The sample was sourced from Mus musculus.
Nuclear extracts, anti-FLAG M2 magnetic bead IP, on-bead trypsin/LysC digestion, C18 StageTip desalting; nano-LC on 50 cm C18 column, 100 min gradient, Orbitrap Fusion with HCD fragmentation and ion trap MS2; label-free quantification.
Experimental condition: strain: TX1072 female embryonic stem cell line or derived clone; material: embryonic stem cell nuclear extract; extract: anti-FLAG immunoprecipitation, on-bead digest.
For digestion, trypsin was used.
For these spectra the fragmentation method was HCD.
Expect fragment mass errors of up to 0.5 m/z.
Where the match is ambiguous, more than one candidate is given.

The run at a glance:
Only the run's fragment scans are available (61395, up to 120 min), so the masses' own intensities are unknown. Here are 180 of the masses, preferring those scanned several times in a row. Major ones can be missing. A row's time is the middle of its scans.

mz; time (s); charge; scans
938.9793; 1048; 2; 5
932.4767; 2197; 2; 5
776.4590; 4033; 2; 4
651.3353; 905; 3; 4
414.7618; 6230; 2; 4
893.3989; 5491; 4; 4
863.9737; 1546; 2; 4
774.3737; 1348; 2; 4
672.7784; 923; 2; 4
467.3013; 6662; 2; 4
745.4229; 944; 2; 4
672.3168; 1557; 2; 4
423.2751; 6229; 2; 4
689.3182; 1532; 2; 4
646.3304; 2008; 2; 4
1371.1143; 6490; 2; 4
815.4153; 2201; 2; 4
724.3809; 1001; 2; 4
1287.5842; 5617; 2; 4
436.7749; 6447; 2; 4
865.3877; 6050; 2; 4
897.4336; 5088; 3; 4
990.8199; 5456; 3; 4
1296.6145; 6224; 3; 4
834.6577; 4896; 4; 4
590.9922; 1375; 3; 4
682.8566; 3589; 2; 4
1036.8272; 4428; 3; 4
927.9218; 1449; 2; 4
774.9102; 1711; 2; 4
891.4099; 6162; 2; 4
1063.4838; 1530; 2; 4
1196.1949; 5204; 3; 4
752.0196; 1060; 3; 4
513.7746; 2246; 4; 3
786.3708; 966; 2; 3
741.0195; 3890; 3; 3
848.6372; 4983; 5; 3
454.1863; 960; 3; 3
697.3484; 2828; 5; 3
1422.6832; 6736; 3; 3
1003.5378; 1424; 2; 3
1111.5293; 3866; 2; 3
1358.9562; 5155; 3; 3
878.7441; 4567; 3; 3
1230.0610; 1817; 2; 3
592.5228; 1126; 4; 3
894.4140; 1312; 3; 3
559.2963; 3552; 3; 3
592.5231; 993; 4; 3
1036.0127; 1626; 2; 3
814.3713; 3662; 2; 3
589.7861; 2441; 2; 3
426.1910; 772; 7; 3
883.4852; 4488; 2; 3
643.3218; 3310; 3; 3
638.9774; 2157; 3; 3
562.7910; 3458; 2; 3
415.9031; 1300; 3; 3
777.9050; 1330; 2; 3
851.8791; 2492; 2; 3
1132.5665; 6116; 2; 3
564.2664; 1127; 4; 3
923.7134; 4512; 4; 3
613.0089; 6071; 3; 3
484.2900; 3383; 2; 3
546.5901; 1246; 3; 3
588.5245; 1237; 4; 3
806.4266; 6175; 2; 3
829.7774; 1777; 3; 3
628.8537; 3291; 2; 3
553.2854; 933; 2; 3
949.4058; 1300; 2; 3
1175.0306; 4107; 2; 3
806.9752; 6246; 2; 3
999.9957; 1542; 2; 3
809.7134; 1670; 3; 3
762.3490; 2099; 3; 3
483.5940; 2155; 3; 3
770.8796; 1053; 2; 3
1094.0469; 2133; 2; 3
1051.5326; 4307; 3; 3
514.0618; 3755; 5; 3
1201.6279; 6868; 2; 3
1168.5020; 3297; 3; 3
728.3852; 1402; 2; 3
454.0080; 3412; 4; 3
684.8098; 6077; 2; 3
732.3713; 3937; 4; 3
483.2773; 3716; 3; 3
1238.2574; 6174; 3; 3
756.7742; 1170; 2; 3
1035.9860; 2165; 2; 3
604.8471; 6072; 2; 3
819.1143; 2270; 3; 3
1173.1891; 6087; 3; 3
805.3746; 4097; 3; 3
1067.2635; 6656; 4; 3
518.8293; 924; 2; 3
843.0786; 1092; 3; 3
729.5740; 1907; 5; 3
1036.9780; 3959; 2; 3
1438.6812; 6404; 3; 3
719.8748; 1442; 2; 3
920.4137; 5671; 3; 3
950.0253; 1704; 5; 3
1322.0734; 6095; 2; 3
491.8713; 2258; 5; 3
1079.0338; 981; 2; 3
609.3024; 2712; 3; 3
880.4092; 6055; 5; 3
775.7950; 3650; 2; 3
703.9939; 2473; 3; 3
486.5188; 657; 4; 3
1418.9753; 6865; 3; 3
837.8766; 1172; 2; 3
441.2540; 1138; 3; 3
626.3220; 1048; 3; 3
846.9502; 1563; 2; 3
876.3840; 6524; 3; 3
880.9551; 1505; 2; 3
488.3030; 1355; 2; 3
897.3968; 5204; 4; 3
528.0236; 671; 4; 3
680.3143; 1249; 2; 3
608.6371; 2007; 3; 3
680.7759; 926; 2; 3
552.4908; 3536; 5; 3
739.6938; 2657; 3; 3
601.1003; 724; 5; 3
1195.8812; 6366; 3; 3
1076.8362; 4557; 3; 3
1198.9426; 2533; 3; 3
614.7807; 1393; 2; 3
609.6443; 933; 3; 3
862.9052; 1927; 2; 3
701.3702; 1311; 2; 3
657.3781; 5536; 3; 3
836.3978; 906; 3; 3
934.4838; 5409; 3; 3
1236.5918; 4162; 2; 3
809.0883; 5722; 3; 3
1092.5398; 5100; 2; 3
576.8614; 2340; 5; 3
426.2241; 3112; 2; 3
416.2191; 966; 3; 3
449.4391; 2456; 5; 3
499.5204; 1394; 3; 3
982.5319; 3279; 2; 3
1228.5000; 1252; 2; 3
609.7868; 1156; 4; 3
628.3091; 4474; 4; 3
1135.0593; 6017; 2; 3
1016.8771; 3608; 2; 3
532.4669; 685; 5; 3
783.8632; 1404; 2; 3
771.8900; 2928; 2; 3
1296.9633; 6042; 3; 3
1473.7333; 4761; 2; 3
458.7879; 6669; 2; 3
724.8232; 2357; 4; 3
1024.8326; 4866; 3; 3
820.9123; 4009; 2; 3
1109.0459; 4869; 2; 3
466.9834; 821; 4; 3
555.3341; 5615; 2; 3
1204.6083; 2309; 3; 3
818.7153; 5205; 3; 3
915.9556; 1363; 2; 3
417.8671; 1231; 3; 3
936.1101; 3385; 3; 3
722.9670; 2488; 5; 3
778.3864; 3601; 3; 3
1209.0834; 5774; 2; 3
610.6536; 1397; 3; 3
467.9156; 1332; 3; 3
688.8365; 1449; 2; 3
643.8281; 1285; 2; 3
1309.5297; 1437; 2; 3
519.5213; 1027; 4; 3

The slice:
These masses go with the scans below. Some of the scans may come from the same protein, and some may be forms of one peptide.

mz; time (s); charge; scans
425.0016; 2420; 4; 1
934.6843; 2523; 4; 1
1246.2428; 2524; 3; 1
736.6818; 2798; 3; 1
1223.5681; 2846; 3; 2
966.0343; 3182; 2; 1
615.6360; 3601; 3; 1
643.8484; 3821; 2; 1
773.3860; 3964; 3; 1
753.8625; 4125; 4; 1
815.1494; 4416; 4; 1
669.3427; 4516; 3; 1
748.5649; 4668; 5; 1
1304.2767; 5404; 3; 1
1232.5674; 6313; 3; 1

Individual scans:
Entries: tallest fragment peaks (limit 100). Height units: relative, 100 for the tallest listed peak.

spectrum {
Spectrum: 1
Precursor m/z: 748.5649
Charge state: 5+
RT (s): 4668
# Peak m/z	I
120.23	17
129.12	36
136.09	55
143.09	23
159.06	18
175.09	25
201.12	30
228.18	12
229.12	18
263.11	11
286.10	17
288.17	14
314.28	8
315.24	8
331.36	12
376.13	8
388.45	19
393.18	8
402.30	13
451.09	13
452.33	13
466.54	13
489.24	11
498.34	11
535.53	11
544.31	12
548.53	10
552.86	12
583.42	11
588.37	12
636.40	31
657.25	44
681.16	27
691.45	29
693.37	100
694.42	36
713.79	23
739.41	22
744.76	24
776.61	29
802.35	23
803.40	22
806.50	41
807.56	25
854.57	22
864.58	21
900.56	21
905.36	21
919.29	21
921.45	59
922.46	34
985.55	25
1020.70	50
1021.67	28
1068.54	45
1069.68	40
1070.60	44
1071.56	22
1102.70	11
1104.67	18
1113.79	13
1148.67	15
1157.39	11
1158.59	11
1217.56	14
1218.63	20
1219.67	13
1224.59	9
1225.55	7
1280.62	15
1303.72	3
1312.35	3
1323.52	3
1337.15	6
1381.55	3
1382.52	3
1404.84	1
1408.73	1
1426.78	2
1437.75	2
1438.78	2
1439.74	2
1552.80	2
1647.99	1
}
Ion assignments:
- 175.09: y1 +R
- 288.17: y2 +L
- 636.40: y5 +GQY
- 693.37: y6 +G
- 806.50: y7 +L
- 921.45: y8 +D
- 1068.54: y9 +F
- 1426.78: y12 +MNL
- 402.30: b7++
- 548.53: b9++ +EY
- 1224.59: b10 +E
- 776.61: b13++ +KAQ
- 657.25: b17+++
- 1020.70: b18++ +A
- 1113.79: b20++ +VS
- 1157.39: b21++ +S
- 1104.67: b20-H2O++
- 713.79: b19+++ or y12++
- 1158.59: y21++ or y31+++
- 120.23: imm F
- 136.09: imm Y
- 694.42: y6 13C
- 807.56: y7 13C
- 922.46: y8 13C
- 1225.55: b10 13C
Peptide: HKGYGFIEYEKAQSSQDAVSSMNLFDLGGQYLR
Certainty: 98%
Source protein: Poly(U)-binding-splicing factor PUF60 (Puf60, Q3UEB3)

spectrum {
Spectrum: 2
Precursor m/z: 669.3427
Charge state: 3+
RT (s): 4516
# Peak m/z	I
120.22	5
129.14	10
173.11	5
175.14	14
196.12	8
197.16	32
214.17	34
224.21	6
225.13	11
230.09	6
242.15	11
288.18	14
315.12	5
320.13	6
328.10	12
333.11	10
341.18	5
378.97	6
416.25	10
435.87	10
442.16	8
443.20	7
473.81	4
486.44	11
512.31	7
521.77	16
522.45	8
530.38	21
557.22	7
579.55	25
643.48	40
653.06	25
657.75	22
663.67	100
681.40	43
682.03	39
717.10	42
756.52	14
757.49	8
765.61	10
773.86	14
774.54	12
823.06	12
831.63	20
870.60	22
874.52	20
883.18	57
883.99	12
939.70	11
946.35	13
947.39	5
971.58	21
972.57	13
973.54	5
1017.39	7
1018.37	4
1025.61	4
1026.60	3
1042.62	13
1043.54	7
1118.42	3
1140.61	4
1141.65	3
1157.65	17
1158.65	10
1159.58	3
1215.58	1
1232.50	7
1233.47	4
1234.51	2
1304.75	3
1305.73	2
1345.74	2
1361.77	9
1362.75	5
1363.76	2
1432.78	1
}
Ion assignments:
- 175.14: y1 +R
- 288.18: y2 +L
- 416.25: y3 +K
- 530.38: y4 +N
- 643.48: y5 +L
- 756.52: y6 +I
- 378.97: y6++
- 870.60: y7 +N
- 971.58: y8 +T
- 486.44: y8++
- 1042.62: y9 +A
- 521.77: y9++
- 1157.65: y10 +D
- 579.55: y10++
- 1304.75: y11 +F
- 653.06: y11++
- 1361.77: y12 +G
- 681.40: y12++
- 1432.78: y13 +A
- 717.10: y13++
- 773.86: y14++ +N
- 831.63: y15++ +D
- 883.18: y16++ +C
- 939.70: y17++ +L
- 242.15: b2 +QL
- 173.11: b3++ +C
- 512.31: y4-H2O
- 1025.61: y9-NH3
- 1140.61: y10-NH3
- 224.21: b2-H2O
- 225.13: b2-NH3
- 328.10: b3-NH3
- 442.16: b4-H2O
- 557.22: b5-NH3
- 946.35: b9-H2O
- 473.81: b9-H2O++
- 1017.39: b10-H2O
- 1118.42: b11-H2O
- 1232.50: b12-H2O
- 214.17: a2
- 435.87: y7++ or y11+++
- 663.67: p-H2O+++
- 120.22: imm F
- 757.49: y6 13C
- 972.57: y8 13C
- 1043.54: y9 13C
- 1141.65: y10-NH3 13C
- 1158.65: y10 13C
- 1305.73: y11 13C
- 1362.75: y12 13C
Peptide: QLCDNAGFDATNILNKLR
Certainty: 99%
Source protein: T-complex protein 1 subunit eta (Cct7, P80313)

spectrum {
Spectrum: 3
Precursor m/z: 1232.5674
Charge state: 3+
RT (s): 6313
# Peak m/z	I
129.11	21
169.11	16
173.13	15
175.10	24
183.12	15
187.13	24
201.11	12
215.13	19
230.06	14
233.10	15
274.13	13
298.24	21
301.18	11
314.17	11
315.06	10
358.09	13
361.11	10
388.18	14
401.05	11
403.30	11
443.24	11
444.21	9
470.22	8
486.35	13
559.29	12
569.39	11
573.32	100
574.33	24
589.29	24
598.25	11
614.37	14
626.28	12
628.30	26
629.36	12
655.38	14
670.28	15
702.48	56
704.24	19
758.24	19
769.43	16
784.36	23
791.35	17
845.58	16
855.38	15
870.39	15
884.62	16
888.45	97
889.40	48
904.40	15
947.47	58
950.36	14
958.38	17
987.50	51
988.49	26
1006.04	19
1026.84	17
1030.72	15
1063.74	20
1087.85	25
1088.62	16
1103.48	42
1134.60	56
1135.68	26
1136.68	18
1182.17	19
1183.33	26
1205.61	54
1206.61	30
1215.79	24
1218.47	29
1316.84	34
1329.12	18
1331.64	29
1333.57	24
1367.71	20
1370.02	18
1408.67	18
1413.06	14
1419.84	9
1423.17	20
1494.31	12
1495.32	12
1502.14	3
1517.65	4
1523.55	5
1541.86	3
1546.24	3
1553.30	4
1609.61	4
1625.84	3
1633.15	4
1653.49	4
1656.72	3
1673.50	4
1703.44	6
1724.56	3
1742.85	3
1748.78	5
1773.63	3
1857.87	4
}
Ion assignments:
- 175.10: y1 +R
- 274.13: y2 +V
- 573.32: y5 +PAM
- 702.48: y6 +E
- 888.45: y7 +W
- 987.50: y8 +V
- 1134.60: y9 +F
- 1205.61: y10 +A
- 1333.57: y11 +Q
- 855.38: y14++ +DNF
- 1183.33: y20++
- 169.11: b3++ +HAQ
- 598.25: b6 +GGM[Oxidation]
- 784.36: b7 +W
- 1103.48: b10 +YGV
- 1218.47: b11 +D
- 1331.64: b12 +I
- 958.38: b17++
- 1182.17: b21++
- 388.18: y3-NH3
- 870.39: y7-H2O
- 1553.30: b27-H2O++
- 947.47: y16++ or b8
- 574.33: y5 13C
- 889.40: y7 13C
- 988.49: y8 13C
- 1135.68: y9 13C
- 1206.61: y10 13C
Peptide: HAQGGM[Oxidation]WYGVDINNENIADNFQAFVWEPAMVR
Certainty: 99%
Source protein: T-complex protein 1 subunit eta (Cct7, P80313)

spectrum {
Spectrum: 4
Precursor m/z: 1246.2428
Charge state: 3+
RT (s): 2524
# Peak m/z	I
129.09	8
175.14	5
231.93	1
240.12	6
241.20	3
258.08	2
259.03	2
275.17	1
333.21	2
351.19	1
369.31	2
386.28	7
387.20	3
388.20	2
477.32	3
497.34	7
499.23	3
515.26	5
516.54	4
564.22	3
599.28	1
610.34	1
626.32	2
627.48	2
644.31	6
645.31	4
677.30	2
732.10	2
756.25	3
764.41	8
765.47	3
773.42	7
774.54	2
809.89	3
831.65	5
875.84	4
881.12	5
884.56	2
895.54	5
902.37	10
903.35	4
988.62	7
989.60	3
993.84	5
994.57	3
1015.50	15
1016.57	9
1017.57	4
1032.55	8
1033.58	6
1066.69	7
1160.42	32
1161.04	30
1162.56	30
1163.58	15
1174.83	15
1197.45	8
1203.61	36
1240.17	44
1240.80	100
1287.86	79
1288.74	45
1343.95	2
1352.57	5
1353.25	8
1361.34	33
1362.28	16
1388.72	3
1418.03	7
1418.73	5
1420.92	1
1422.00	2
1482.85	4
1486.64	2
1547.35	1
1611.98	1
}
Ion assignments:
- 175.14: y1 +R
- 333.21: y3 +SA
- 477.32: y5 +GS
- 564.22: y6 +S
- 764.41: y8 +SI
- 895.54: y9 +M
- 1032.55: y10 +H
- 1418.73: y13 +EQE
- 809.89: y15++ +LS
- 1066.69: y19++
- 1174.83: y21++ +SE
- 1287.86: y23++ +PE
- 1361.34: y24++ +F
- 1160.42: y30+++
- 1203.61: y31+++ +E
- 386.28: b3 +KEK
- 515.26: b4 +E
- 644.31: b5 +E
- 773.42: b6 +E
- 902.37: b7 +E
- 1015.50: b8 +L
- 1162.56: b9 +F
- 1388.72: b11 +PE
- 881.12: b14++ +SER
- 1197.45: y31-H2O+++
- 240.12: b2-H2O
- 497.34: b4-H2O
- 756.25: b6-NH3
- 1240.17: p-H2O+++
- 765.47: y8 13C
- 774.54: b6 13C
- 903.35: b7 13C
- 1016.57: b8 13C
- 1033.58: y10 13C
- 1163.58: b9 13C
Peptide: KEKEEEELFPESERPEMLSEQEHMSISGSSAR isolated at M+1
Certainty: 90%
Source protein: Poly(U)-binding-splicing factor PUF60 (Puf60, Q3UEB3)

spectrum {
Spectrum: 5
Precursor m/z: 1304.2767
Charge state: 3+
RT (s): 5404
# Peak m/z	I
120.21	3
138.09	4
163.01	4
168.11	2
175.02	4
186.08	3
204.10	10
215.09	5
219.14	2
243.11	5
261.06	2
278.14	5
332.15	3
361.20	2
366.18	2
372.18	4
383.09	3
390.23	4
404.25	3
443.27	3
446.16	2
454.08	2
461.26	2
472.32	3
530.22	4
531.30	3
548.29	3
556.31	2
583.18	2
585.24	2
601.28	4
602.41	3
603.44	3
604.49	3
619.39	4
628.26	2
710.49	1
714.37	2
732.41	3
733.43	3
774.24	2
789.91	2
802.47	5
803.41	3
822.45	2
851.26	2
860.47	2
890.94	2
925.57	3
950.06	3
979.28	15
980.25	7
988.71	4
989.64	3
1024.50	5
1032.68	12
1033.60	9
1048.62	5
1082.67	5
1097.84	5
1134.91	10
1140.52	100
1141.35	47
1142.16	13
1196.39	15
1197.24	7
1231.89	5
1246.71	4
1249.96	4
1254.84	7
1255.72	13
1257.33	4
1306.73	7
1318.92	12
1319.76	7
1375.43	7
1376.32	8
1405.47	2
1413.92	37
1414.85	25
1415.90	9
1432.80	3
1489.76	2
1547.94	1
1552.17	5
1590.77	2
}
Ion assignments:
- 175.02: y1 +R
- 361.20: y3 +VS
- 860.47: y16++
- 1082.67: y20++
- 1318.92: y24++
- 243.11: b2 +EL
- 390.23: b3 +F
- 461.26: b4 +A
- 548.29: b5 +S
- 619.39: b6 +A
- 732.41: b7 +L
- 1048.62: b10 +SND
- 585.24: y5-H2O
- 372.18: b3-H2O
- 443.27: b4-H2O
- 530.22: b5-H2O
- 601.28: b6-H2O
- 215.09: a2
- 120.21: imm F
Peptide: ELFASALSNDLLQNCQVSEEDGRGEPAMESSQ[Deamidated]IVSR
Certainty: 60%
Other candidates: ELFASALSNDLLQN[Deamidated]CQVSEEDGRGEPAMESSQIVSR (5%)
Source protein: Pericentriolar material 1 protein (Pcm1, Q9R0L6), if the peptide is right

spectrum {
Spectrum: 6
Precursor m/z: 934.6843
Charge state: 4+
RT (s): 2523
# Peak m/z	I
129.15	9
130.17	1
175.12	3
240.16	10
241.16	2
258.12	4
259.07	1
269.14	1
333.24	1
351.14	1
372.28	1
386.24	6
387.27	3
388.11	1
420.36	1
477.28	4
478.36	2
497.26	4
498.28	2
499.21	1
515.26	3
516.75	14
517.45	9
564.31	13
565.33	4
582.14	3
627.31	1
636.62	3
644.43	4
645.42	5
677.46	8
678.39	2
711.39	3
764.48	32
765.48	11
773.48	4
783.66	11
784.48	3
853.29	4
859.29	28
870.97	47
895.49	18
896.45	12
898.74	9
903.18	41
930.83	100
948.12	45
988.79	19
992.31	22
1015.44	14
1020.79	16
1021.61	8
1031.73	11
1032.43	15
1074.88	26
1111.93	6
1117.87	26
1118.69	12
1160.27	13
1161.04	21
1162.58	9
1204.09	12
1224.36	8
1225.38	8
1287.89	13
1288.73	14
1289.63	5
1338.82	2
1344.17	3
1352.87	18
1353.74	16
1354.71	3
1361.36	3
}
Ion assignments:
- 175.12: y1 +R
- 333.24: y3 +SA
- 477.28: y5 +GS
- 564.31: y6 +S
- 677.46: y7 +I
- 764.48: y8 +S
- 895.49: y9 +M
- 1032.43: y10 +H
- 516.75: y10++
- 645.42: y12++ +QE
- 711.39: y19+++
- 783.66: y21+++ +SE
- 1361.36: y24++ +FPE
- 1031.73: y27+++ +EEL
- 1074.88: y28+++ +E
- 1117.87: y29+++ +E
- 258.12: b2 +KE
- 386.24: b3 +K
- 515.26: b4 +E
- 644.43: b5 +E
- 1015.44: b8 +EEL
- 1162.58: b9 +F
- 1224.36: b20++
- 859.29: b21+++ +Q
- 1352.87: b22++ +E
- 948.12: b23+++ +H
- 1020.79: b25+++ +MS
- 240.16: b2-H2O
- 497.26: b4-H2O
- 988.79: y18++ or y26+++
- 1287.89: y23++ or b21++
- 478.36: y5 13C
- 565.33: y6 13C
- 678.39: y7 13C
- 765.48: y8 13C
- 896.45: y9 13C
Peptide: KEKEEEELFPESERPEMLSEQEHMSISGSSAR
Certainty: 99%
Source protein: Poly(U)-binding-splicing factor PUF60 (Puf60, Q3UEB3)

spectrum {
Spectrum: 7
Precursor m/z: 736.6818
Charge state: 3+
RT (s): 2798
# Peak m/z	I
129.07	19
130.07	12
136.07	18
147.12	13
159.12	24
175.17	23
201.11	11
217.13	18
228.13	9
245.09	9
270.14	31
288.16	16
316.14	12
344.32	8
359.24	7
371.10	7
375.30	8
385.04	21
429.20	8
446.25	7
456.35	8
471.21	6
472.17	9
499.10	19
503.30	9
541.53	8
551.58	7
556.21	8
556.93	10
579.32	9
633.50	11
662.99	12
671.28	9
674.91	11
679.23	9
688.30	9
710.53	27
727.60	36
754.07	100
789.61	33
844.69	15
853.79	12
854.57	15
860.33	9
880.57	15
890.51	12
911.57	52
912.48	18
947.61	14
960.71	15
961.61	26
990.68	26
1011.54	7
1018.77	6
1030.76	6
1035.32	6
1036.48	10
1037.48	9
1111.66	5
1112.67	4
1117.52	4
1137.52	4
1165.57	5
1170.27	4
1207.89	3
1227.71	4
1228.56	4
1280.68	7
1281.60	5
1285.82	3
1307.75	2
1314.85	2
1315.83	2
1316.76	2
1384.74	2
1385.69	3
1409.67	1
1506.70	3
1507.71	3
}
Ion assignments:
- 375.30: y3 +ISR
- 503.30: y4 +K
- 1036.48: y8
- 1165.57: y9 +E
- 1280.68: y10 +D
- 1409.67: y11 +E
- 1506.70: y12 +P
- 754.07: y12++
- 911.57: y15++ +DEA
- 288.16: b3 +SSL
- 245.09: y2-NH3
- 890.51: y7-NH3
- 270.14: b3-H2O
- 147.12: a2
- 359.24: a4
- 175.17: y1 or b2
- 316.14: y5++ or b6++
- 789.61: y13++ or b14++
- 853.79: y14++ or b15++
- 1281.60: y10 13C
- 1507.71: y12 13C
Peptide: SSLVDEAPEDEEFEQKISR
Certainty: 99%
Source protein: Pericentriolar material 1 protein (Pcm1, Q9R0L6)

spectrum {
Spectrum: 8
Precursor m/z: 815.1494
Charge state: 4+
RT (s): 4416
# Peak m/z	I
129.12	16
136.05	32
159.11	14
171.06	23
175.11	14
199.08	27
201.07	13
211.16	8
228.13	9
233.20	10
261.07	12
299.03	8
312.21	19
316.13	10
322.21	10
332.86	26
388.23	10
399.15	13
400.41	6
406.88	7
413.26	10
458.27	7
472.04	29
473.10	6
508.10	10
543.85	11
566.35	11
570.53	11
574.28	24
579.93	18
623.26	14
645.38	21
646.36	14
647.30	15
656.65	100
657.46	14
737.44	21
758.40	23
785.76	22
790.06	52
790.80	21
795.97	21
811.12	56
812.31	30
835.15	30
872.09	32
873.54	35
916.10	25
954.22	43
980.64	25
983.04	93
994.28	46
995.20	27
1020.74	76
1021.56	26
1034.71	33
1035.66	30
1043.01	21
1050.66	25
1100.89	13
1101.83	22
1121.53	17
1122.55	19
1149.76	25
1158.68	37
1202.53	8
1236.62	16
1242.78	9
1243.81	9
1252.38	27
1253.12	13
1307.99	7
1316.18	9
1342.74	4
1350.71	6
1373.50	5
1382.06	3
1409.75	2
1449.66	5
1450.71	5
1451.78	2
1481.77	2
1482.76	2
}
Ion assignments:
- 175.11: y1 +R
- 388.23: y3 +NV
- 574.28: y4 +W
- 645.38: y5 +A
- 758.40: y6 +I
- 873.54: y7 +D
- 1020.74: y8 +F
- 1121.53: y9 +T
- 1236.62: y10 +D
- 994.28: y16++
- 1050.66: y17++ +L
- 1252.38: y21++
- 1316.18: y22++ +Q
- 954.22: y24+++ +DL
- 983.04: y25+++ +S
- 199.08: b2 +TP
- 312.21: b3 +L
- 399.15: b4 +S
- 406.88: b8++
- 795.97: b21+++
- 1342.74: b24++ +DIA
- 737.44: b7-H2O
- 171.06: a2
- 159.11: imm W
- 1021.56: y8 13C
Peptide: TPLSDLQGMNTLNEKNQHDTFDIAWNVR
Certainty: 99%
Source protein: Unconventional myosin-IXa (Myo9a, Q8C170)

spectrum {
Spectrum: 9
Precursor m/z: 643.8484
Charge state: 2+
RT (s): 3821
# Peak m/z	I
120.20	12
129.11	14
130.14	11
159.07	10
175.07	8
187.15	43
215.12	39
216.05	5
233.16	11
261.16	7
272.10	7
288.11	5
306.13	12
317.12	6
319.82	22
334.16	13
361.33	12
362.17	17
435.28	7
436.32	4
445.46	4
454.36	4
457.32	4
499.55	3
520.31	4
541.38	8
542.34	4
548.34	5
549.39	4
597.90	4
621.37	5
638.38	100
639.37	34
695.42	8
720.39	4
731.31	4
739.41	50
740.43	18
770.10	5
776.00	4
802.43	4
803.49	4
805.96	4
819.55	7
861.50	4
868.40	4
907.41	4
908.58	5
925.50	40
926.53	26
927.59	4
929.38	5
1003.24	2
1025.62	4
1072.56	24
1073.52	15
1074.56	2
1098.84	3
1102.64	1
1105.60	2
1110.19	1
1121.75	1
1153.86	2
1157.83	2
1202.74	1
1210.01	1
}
Ion assignments:
- 175.07: y1 +R
- 272.10: y2 +P
- 541.38: y5 +PAT
- 638.38: y6 +P
- 319.82: y6++
- 739.41: y7 +T
- 925.50: y8 +W
- 1072.56: y9 +F
- 215.12: b2 +TL
- 362.17: b3 +F
- 548.34: b4 +W
- 361.33: y7-H2O++
- 907.41: y8-H2O
- 187.15: a2
- 334.16: a3
- 520.31: a4
- 120.20: imm F
- 159.07: imm W
- 639.37: y6 13C
- 740.43: y7 13C
- 926.53: y8 13C
- 1073.52: y9 13C
Peptide: TLFWTPPATPR
Certainty: 99%
Source protein: RBPJ-interacting and tubulin-associated protein 1 (Rita1, Q9D1H0)

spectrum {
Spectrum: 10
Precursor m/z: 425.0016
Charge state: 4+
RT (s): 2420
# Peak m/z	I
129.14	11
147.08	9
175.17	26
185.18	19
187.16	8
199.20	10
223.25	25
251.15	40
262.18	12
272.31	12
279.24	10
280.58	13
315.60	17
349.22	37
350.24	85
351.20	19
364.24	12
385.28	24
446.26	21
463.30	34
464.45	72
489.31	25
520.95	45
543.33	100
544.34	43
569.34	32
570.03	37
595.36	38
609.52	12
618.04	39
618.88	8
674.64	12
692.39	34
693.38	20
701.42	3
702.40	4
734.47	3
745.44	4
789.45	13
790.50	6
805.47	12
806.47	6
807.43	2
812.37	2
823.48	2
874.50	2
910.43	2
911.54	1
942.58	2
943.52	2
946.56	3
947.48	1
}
Ion assignments:
- 175.17: y1 +R
- 262.18: y2 +S
- 349.22: y3 +S
- 446.26: y4 +P
- 543.33: y5 +P
- 464.45: y8++ +IRD
- 520.95: y9++ +L
- 569.34: y10++ +P
- 618.04: y11++ +P
- 674.64: y12++ +L
- 350.24: b3 +VIH
- 463.30: b4 +L
- 280.58: b5++ +P
- 910.43: y8-NH3
- 185.18: a2
- 272.31: y5++ or y7+++
- 351.20: b3 13C
- 544.34: y5 13C
- 911.54: y8-NH3 13C
Peptide: VIHLPPLIRDPPSSR
Certainty: 99%
Source protein: Immunoglobulin-like domain-containing receptor 1 (Ildr1, Q8CBR1)

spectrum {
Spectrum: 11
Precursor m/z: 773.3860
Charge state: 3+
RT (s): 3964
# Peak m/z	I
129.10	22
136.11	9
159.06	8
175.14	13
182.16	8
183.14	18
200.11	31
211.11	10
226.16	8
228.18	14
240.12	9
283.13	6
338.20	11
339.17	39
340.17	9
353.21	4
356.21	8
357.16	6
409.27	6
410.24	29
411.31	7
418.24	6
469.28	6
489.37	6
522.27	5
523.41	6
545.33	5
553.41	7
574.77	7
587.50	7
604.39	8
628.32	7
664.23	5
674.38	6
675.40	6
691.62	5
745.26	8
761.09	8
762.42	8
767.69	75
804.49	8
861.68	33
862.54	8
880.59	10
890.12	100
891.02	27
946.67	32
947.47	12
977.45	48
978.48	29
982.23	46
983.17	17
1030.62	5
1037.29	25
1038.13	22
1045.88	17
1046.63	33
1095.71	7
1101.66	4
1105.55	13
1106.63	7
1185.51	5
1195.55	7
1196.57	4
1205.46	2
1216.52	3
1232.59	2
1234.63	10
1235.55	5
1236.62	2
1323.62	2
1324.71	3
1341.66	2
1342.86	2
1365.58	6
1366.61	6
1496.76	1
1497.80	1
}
Ion assignments:
- 175.14: y1 +R
- 418.24: y4 +GAD
- 604.39: y5 +W
- 880.59: y7 +LY
- 977.45: y8 +P
- 489.37: y8++
- 1105.55: y9 +K
- 553.41: y9++
- 1234.63: y10 +E
- 1365.58: y11 +M
- 1496.76: y12 +M
- 861.68: y14++ +PQ
- 890.12: y15++ +G
- 946.67: y16++ +L
- 982.23: y17++ +A
- 1045.88: y18++ +Q
- 1095.71: y19++ +V
- 228.18: b2 +QV
- 356.21: b3 +Q
- 1341.66: b12
- 674.38: y11-H2O++
- 211.11: b2-NH3
- 338.20: b3-H2O
- 339.17: b3-NH3
- 409.27: b4-H2O
- 410.24: b4-NH3
- 522.27: b5-H2O
- 804.49: b8-H2O
- 1195.55: b11-H2O
- 1323.62: b12-H2O
- 1324.71: b12-NH3
- 200.11: a2
- 767.69: p-H2O+++
- 136.11: imm Y
- 159.06: imm W
- 411.31: b4-NH3 13C
- 978.48: y8 13C
- 1106.63: y9 13C
- 1235.55: y10 13C
- 1342.86: b12 13C
- 1366.61: y11 13C
- 1497.80: y12 13C
Peptide: QVQALGPQMMEKPLYWGADR
Certainty: 99%
Source protein: Immunoglobulin-like domain-containing receptor 1 (Ildr1, Q8CBR1)

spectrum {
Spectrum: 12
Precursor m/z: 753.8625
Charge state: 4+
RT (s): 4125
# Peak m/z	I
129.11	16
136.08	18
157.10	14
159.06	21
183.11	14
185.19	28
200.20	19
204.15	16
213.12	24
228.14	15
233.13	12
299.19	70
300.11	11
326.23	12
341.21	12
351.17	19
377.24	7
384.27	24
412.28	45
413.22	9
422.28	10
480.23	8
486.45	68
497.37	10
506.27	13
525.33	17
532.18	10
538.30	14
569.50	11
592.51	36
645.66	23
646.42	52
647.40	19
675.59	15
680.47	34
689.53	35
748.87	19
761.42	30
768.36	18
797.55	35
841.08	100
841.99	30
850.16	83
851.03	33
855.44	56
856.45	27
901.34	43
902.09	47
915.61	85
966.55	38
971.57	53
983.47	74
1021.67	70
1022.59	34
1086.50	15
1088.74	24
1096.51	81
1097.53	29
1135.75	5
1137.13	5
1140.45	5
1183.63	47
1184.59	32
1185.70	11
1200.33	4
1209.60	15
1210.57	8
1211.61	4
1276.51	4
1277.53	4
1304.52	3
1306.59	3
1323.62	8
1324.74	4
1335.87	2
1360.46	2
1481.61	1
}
Ion assignments:
- 646.42: y6
- 761.42: y7 +D
- 971.57: y9 +PI
- 486.45: y9++
- 1086.50: y10 +D
- 1183.63: y11 +P
- 592.51: y11++
- 983.47: y18++
- 157.10: b2++ +RR
- 689.53: b11++
- 538.30: b13+++ +FS
- 850.16: b14++ +S
- 915.61: b15++ +M
- 1021.67: b17++ +PD
- 1277.53: y23-H2O++
- 1360.46: b11-NH3
- 797.55: b13-H2O++
- 841.08: b14-H2O++
- 129.11: a1 or y1-H2O
- 647.40: y6 13C
- 1184.59: y11 13C
Peptide: RRQFDEESLESFSSMPDPIDPTTVTK
Certainty: 90%
Source protein: Pericentriolar material 1 protein (Pcm1, Q9R0L6)

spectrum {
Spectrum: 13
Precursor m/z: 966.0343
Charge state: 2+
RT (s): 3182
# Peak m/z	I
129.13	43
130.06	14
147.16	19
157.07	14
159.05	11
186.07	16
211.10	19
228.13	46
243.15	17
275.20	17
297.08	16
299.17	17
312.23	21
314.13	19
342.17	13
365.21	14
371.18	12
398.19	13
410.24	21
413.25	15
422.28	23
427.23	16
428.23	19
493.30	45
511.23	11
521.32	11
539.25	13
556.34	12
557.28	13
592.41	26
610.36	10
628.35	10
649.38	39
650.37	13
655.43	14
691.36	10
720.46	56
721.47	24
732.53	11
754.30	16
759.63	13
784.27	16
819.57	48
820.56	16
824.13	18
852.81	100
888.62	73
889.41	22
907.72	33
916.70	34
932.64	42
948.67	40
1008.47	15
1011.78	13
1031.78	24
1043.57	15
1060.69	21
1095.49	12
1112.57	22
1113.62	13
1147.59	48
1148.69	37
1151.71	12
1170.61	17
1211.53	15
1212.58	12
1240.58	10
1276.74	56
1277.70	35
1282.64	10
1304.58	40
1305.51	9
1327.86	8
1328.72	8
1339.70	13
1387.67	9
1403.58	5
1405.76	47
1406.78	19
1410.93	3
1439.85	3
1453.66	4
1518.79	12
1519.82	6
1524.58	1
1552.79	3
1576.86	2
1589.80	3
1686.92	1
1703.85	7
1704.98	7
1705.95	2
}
Ion assignments:
- 147.16: y1 +K
- 275.20: y2 +K
- 422.28: y3 +F
- 493.30: y4 +A
- 592.41: y5 +V
- 649.38: y6 +G
- 720.46: y7 +A
- 819.57: y8 +V
- 932.64: y9 +L
- 1060.69: y10 +Q
- 1147.59: y11 +S
- 1276.74: y12 +E
- 1405.76: y13 +E
- 1518.79: y14 +L
- 1589.80: y15 +A
- 824.13: y16++ +G
- 1703.85: y17 +G
- 852.81: y17++
- 916.70: y18++ +Q
- 228.13: b2 +VQ
- 342.17: b4 +GG
- 413.25: b5 +A
- 655.43: b7 +LE
- 784.27: b8 +E
- 1112.57: b11 +SQL
- 1211.53: b12 +V
- 1282.64: b13 +A
- 1339.70: b14 +G
- 129.13: y1-H2O
- 1686.92: y17-NH3
- 211.10: b2-NH3
- 1095.49: b11-NH3
- 314.13: a4
- 650.37: y6 13C
- 721.47: y7 13C
- 820.56: y8 13C
- 1113.62: b11 13C
- 1148.69: y11 13C
- 1212.58: b12 13C
- 1277.70: y12 13C
- 1406.78: y13 13C
- 1519.82: y14 13C
- 1704.98: y17 13C
Peptide: VQGGALEESQLVAGVAFKK
Certainty: 99%
Source protein: T-complex protein 1 subunit eta (Cct7, P80313)

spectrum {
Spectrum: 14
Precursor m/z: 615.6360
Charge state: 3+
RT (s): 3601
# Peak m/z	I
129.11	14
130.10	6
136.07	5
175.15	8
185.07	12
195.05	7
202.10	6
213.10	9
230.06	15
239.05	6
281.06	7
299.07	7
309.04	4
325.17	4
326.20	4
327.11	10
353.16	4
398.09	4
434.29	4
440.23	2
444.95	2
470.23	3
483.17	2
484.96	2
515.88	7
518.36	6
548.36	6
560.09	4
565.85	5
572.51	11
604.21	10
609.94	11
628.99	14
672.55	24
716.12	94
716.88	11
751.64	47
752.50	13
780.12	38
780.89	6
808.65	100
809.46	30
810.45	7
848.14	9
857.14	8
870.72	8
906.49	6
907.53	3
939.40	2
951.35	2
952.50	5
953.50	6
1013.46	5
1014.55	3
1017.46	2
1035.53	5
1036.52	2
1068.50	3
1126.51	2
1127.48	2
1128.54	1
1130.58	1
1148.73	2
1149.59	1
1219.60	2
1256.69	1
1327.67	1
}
Ion assignments:
- 175.15: y1 +R
- 548.36: y4 +PFE
- 515.88: y7++ +YRY
- 572.51: y8++ +L
- 1256.69: y9 +I
- 628.99: y9++
- 672.55: y10++ +S
- 716.12: y11++ +S
- 751.64: y12++ +A
- 780.12: y13++ +G
- 808.65: y14++ +G
- 230.06: b2 +DN
- 1013.46: y7-NH3
- 213.10: b2-NH3
- 326.20: b4-H2O
- 327.11: b4-NH3
- 398.09: b5-NH3
- 202.10: a2
- 609.94: p-H2O+++
- 136.07: imm Y
- 1014.55: y7-NH3 13C
Peptide: DNGGASSILYRYPFER
Certainty: 99%
Source protein: Beta-2-syntrophin (Sntb2, Q61235)

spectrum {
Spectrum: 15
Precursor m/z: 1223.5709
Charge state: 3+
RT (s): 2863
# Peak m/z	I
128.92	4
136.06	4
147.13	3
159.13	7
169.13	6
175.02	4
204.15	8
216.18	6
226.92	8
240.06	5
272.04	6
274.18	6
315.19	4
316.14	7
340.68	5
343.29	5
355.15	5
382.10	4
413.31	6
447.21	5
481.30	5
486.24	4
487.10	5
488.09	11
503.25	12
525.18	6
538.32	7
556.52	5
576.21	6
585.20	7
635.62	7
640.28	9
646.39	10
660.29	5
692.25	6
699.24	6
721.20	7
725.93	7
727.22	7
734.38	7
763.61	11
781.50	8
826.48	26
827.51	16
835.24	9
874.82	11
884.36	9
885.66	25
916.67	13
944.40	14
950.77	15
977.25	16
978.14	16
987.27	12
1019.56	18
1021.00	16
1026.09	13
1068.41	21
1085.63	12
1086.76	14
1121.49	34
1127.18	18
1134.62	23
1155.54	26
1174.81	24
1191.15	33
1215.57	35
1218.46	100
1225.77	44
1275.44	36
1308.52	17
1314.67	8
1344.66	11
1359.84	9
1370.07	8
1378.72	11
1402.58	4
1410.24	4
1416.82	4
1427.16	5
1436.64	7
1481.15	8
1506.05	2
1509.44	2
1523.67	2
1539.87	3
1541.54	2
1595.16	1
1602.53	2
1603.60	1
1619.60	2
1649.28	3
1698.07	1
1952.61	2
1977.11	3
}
Ion assignments: no ion series assigned
Peptide: none found

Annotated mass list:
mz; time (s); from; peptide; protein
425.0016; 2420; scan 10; VIHLPPLIRDPPSSR; Ildr1
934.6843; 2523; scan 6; KEKEEEELFPESERPEMLSEQEHMSISGSSAR; Puf60
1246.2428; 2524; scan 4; KEKEEEELFPESERPEMLSEQEHMSISGSSAR isolated at M+1; Puf60
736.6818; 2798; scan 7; SSLVDEAPEDEEFEQKISR; Pcm1
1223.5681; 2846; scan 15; no label; -
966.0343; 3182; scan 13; VQGGALEESQLVAGVAFKK; Cct7
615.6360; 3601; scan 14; DNGGASSILYRYPFER; Sntb2
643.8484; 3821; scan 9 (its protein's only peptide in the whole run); TLFWTPPATPR; Rita1 (rests on one peptide)
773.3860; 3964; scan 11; QVQALGPQMMEKPLYWGADR; Ildr1
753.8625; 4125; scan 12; RRQFDEESLESFSSMPDPIDPTTVTK; Pcm1
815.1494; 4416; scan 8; TPLSDLQGMNTLNEKNQHDTFDIAWNVR; Myo9a
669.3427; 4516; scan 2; QLCDNAGFDATNILNKLR; Cct7
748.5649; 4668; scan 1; HKGYGFIEYEKAQSSQDAVSSMNLFDLGGQYLR; Puf60
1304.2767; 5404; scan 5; ELFASALSNDLLQNCQVSEEDGRGEPAMESSQ[Deamidated]IVSR (uncertain); Pcm1, if the peptide is right
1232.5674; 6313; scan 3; HAQGGM[Oxidation]WYGVDINNENIADNFQAFVWEPAMVR; Cct7

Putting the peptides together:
- Scans 1, 4 and 6: 2 peptides of Poly(U)-binding-splicing factor PUF60 (Puf60, Q3UEB3). These scans cover residues 271-303 and 422-453 of its 564 residues.
- Scans 2, 3 and 13: 3 peptides of T-complex protein 1 subunit eta (Cct7, P80313). These scans cover residues 200-218, 448-465 and 468-499 of its 544 residues.
- Scans 7 and 12: 2 peptides of Pericentriolar material 1 protein (Pcm1, Q9R0L6). These scans cover residues 644-662 and 1247-1272 of its 2025 residues. Scan 5 may belong here too.
- Scans 10 and 11: 2 peptides of Immunoglobulin-like domain-containing receptor 1 (Ildr1, Q8CBR1). These scans cover residues 224-243 and 329-343 of its 537 residues.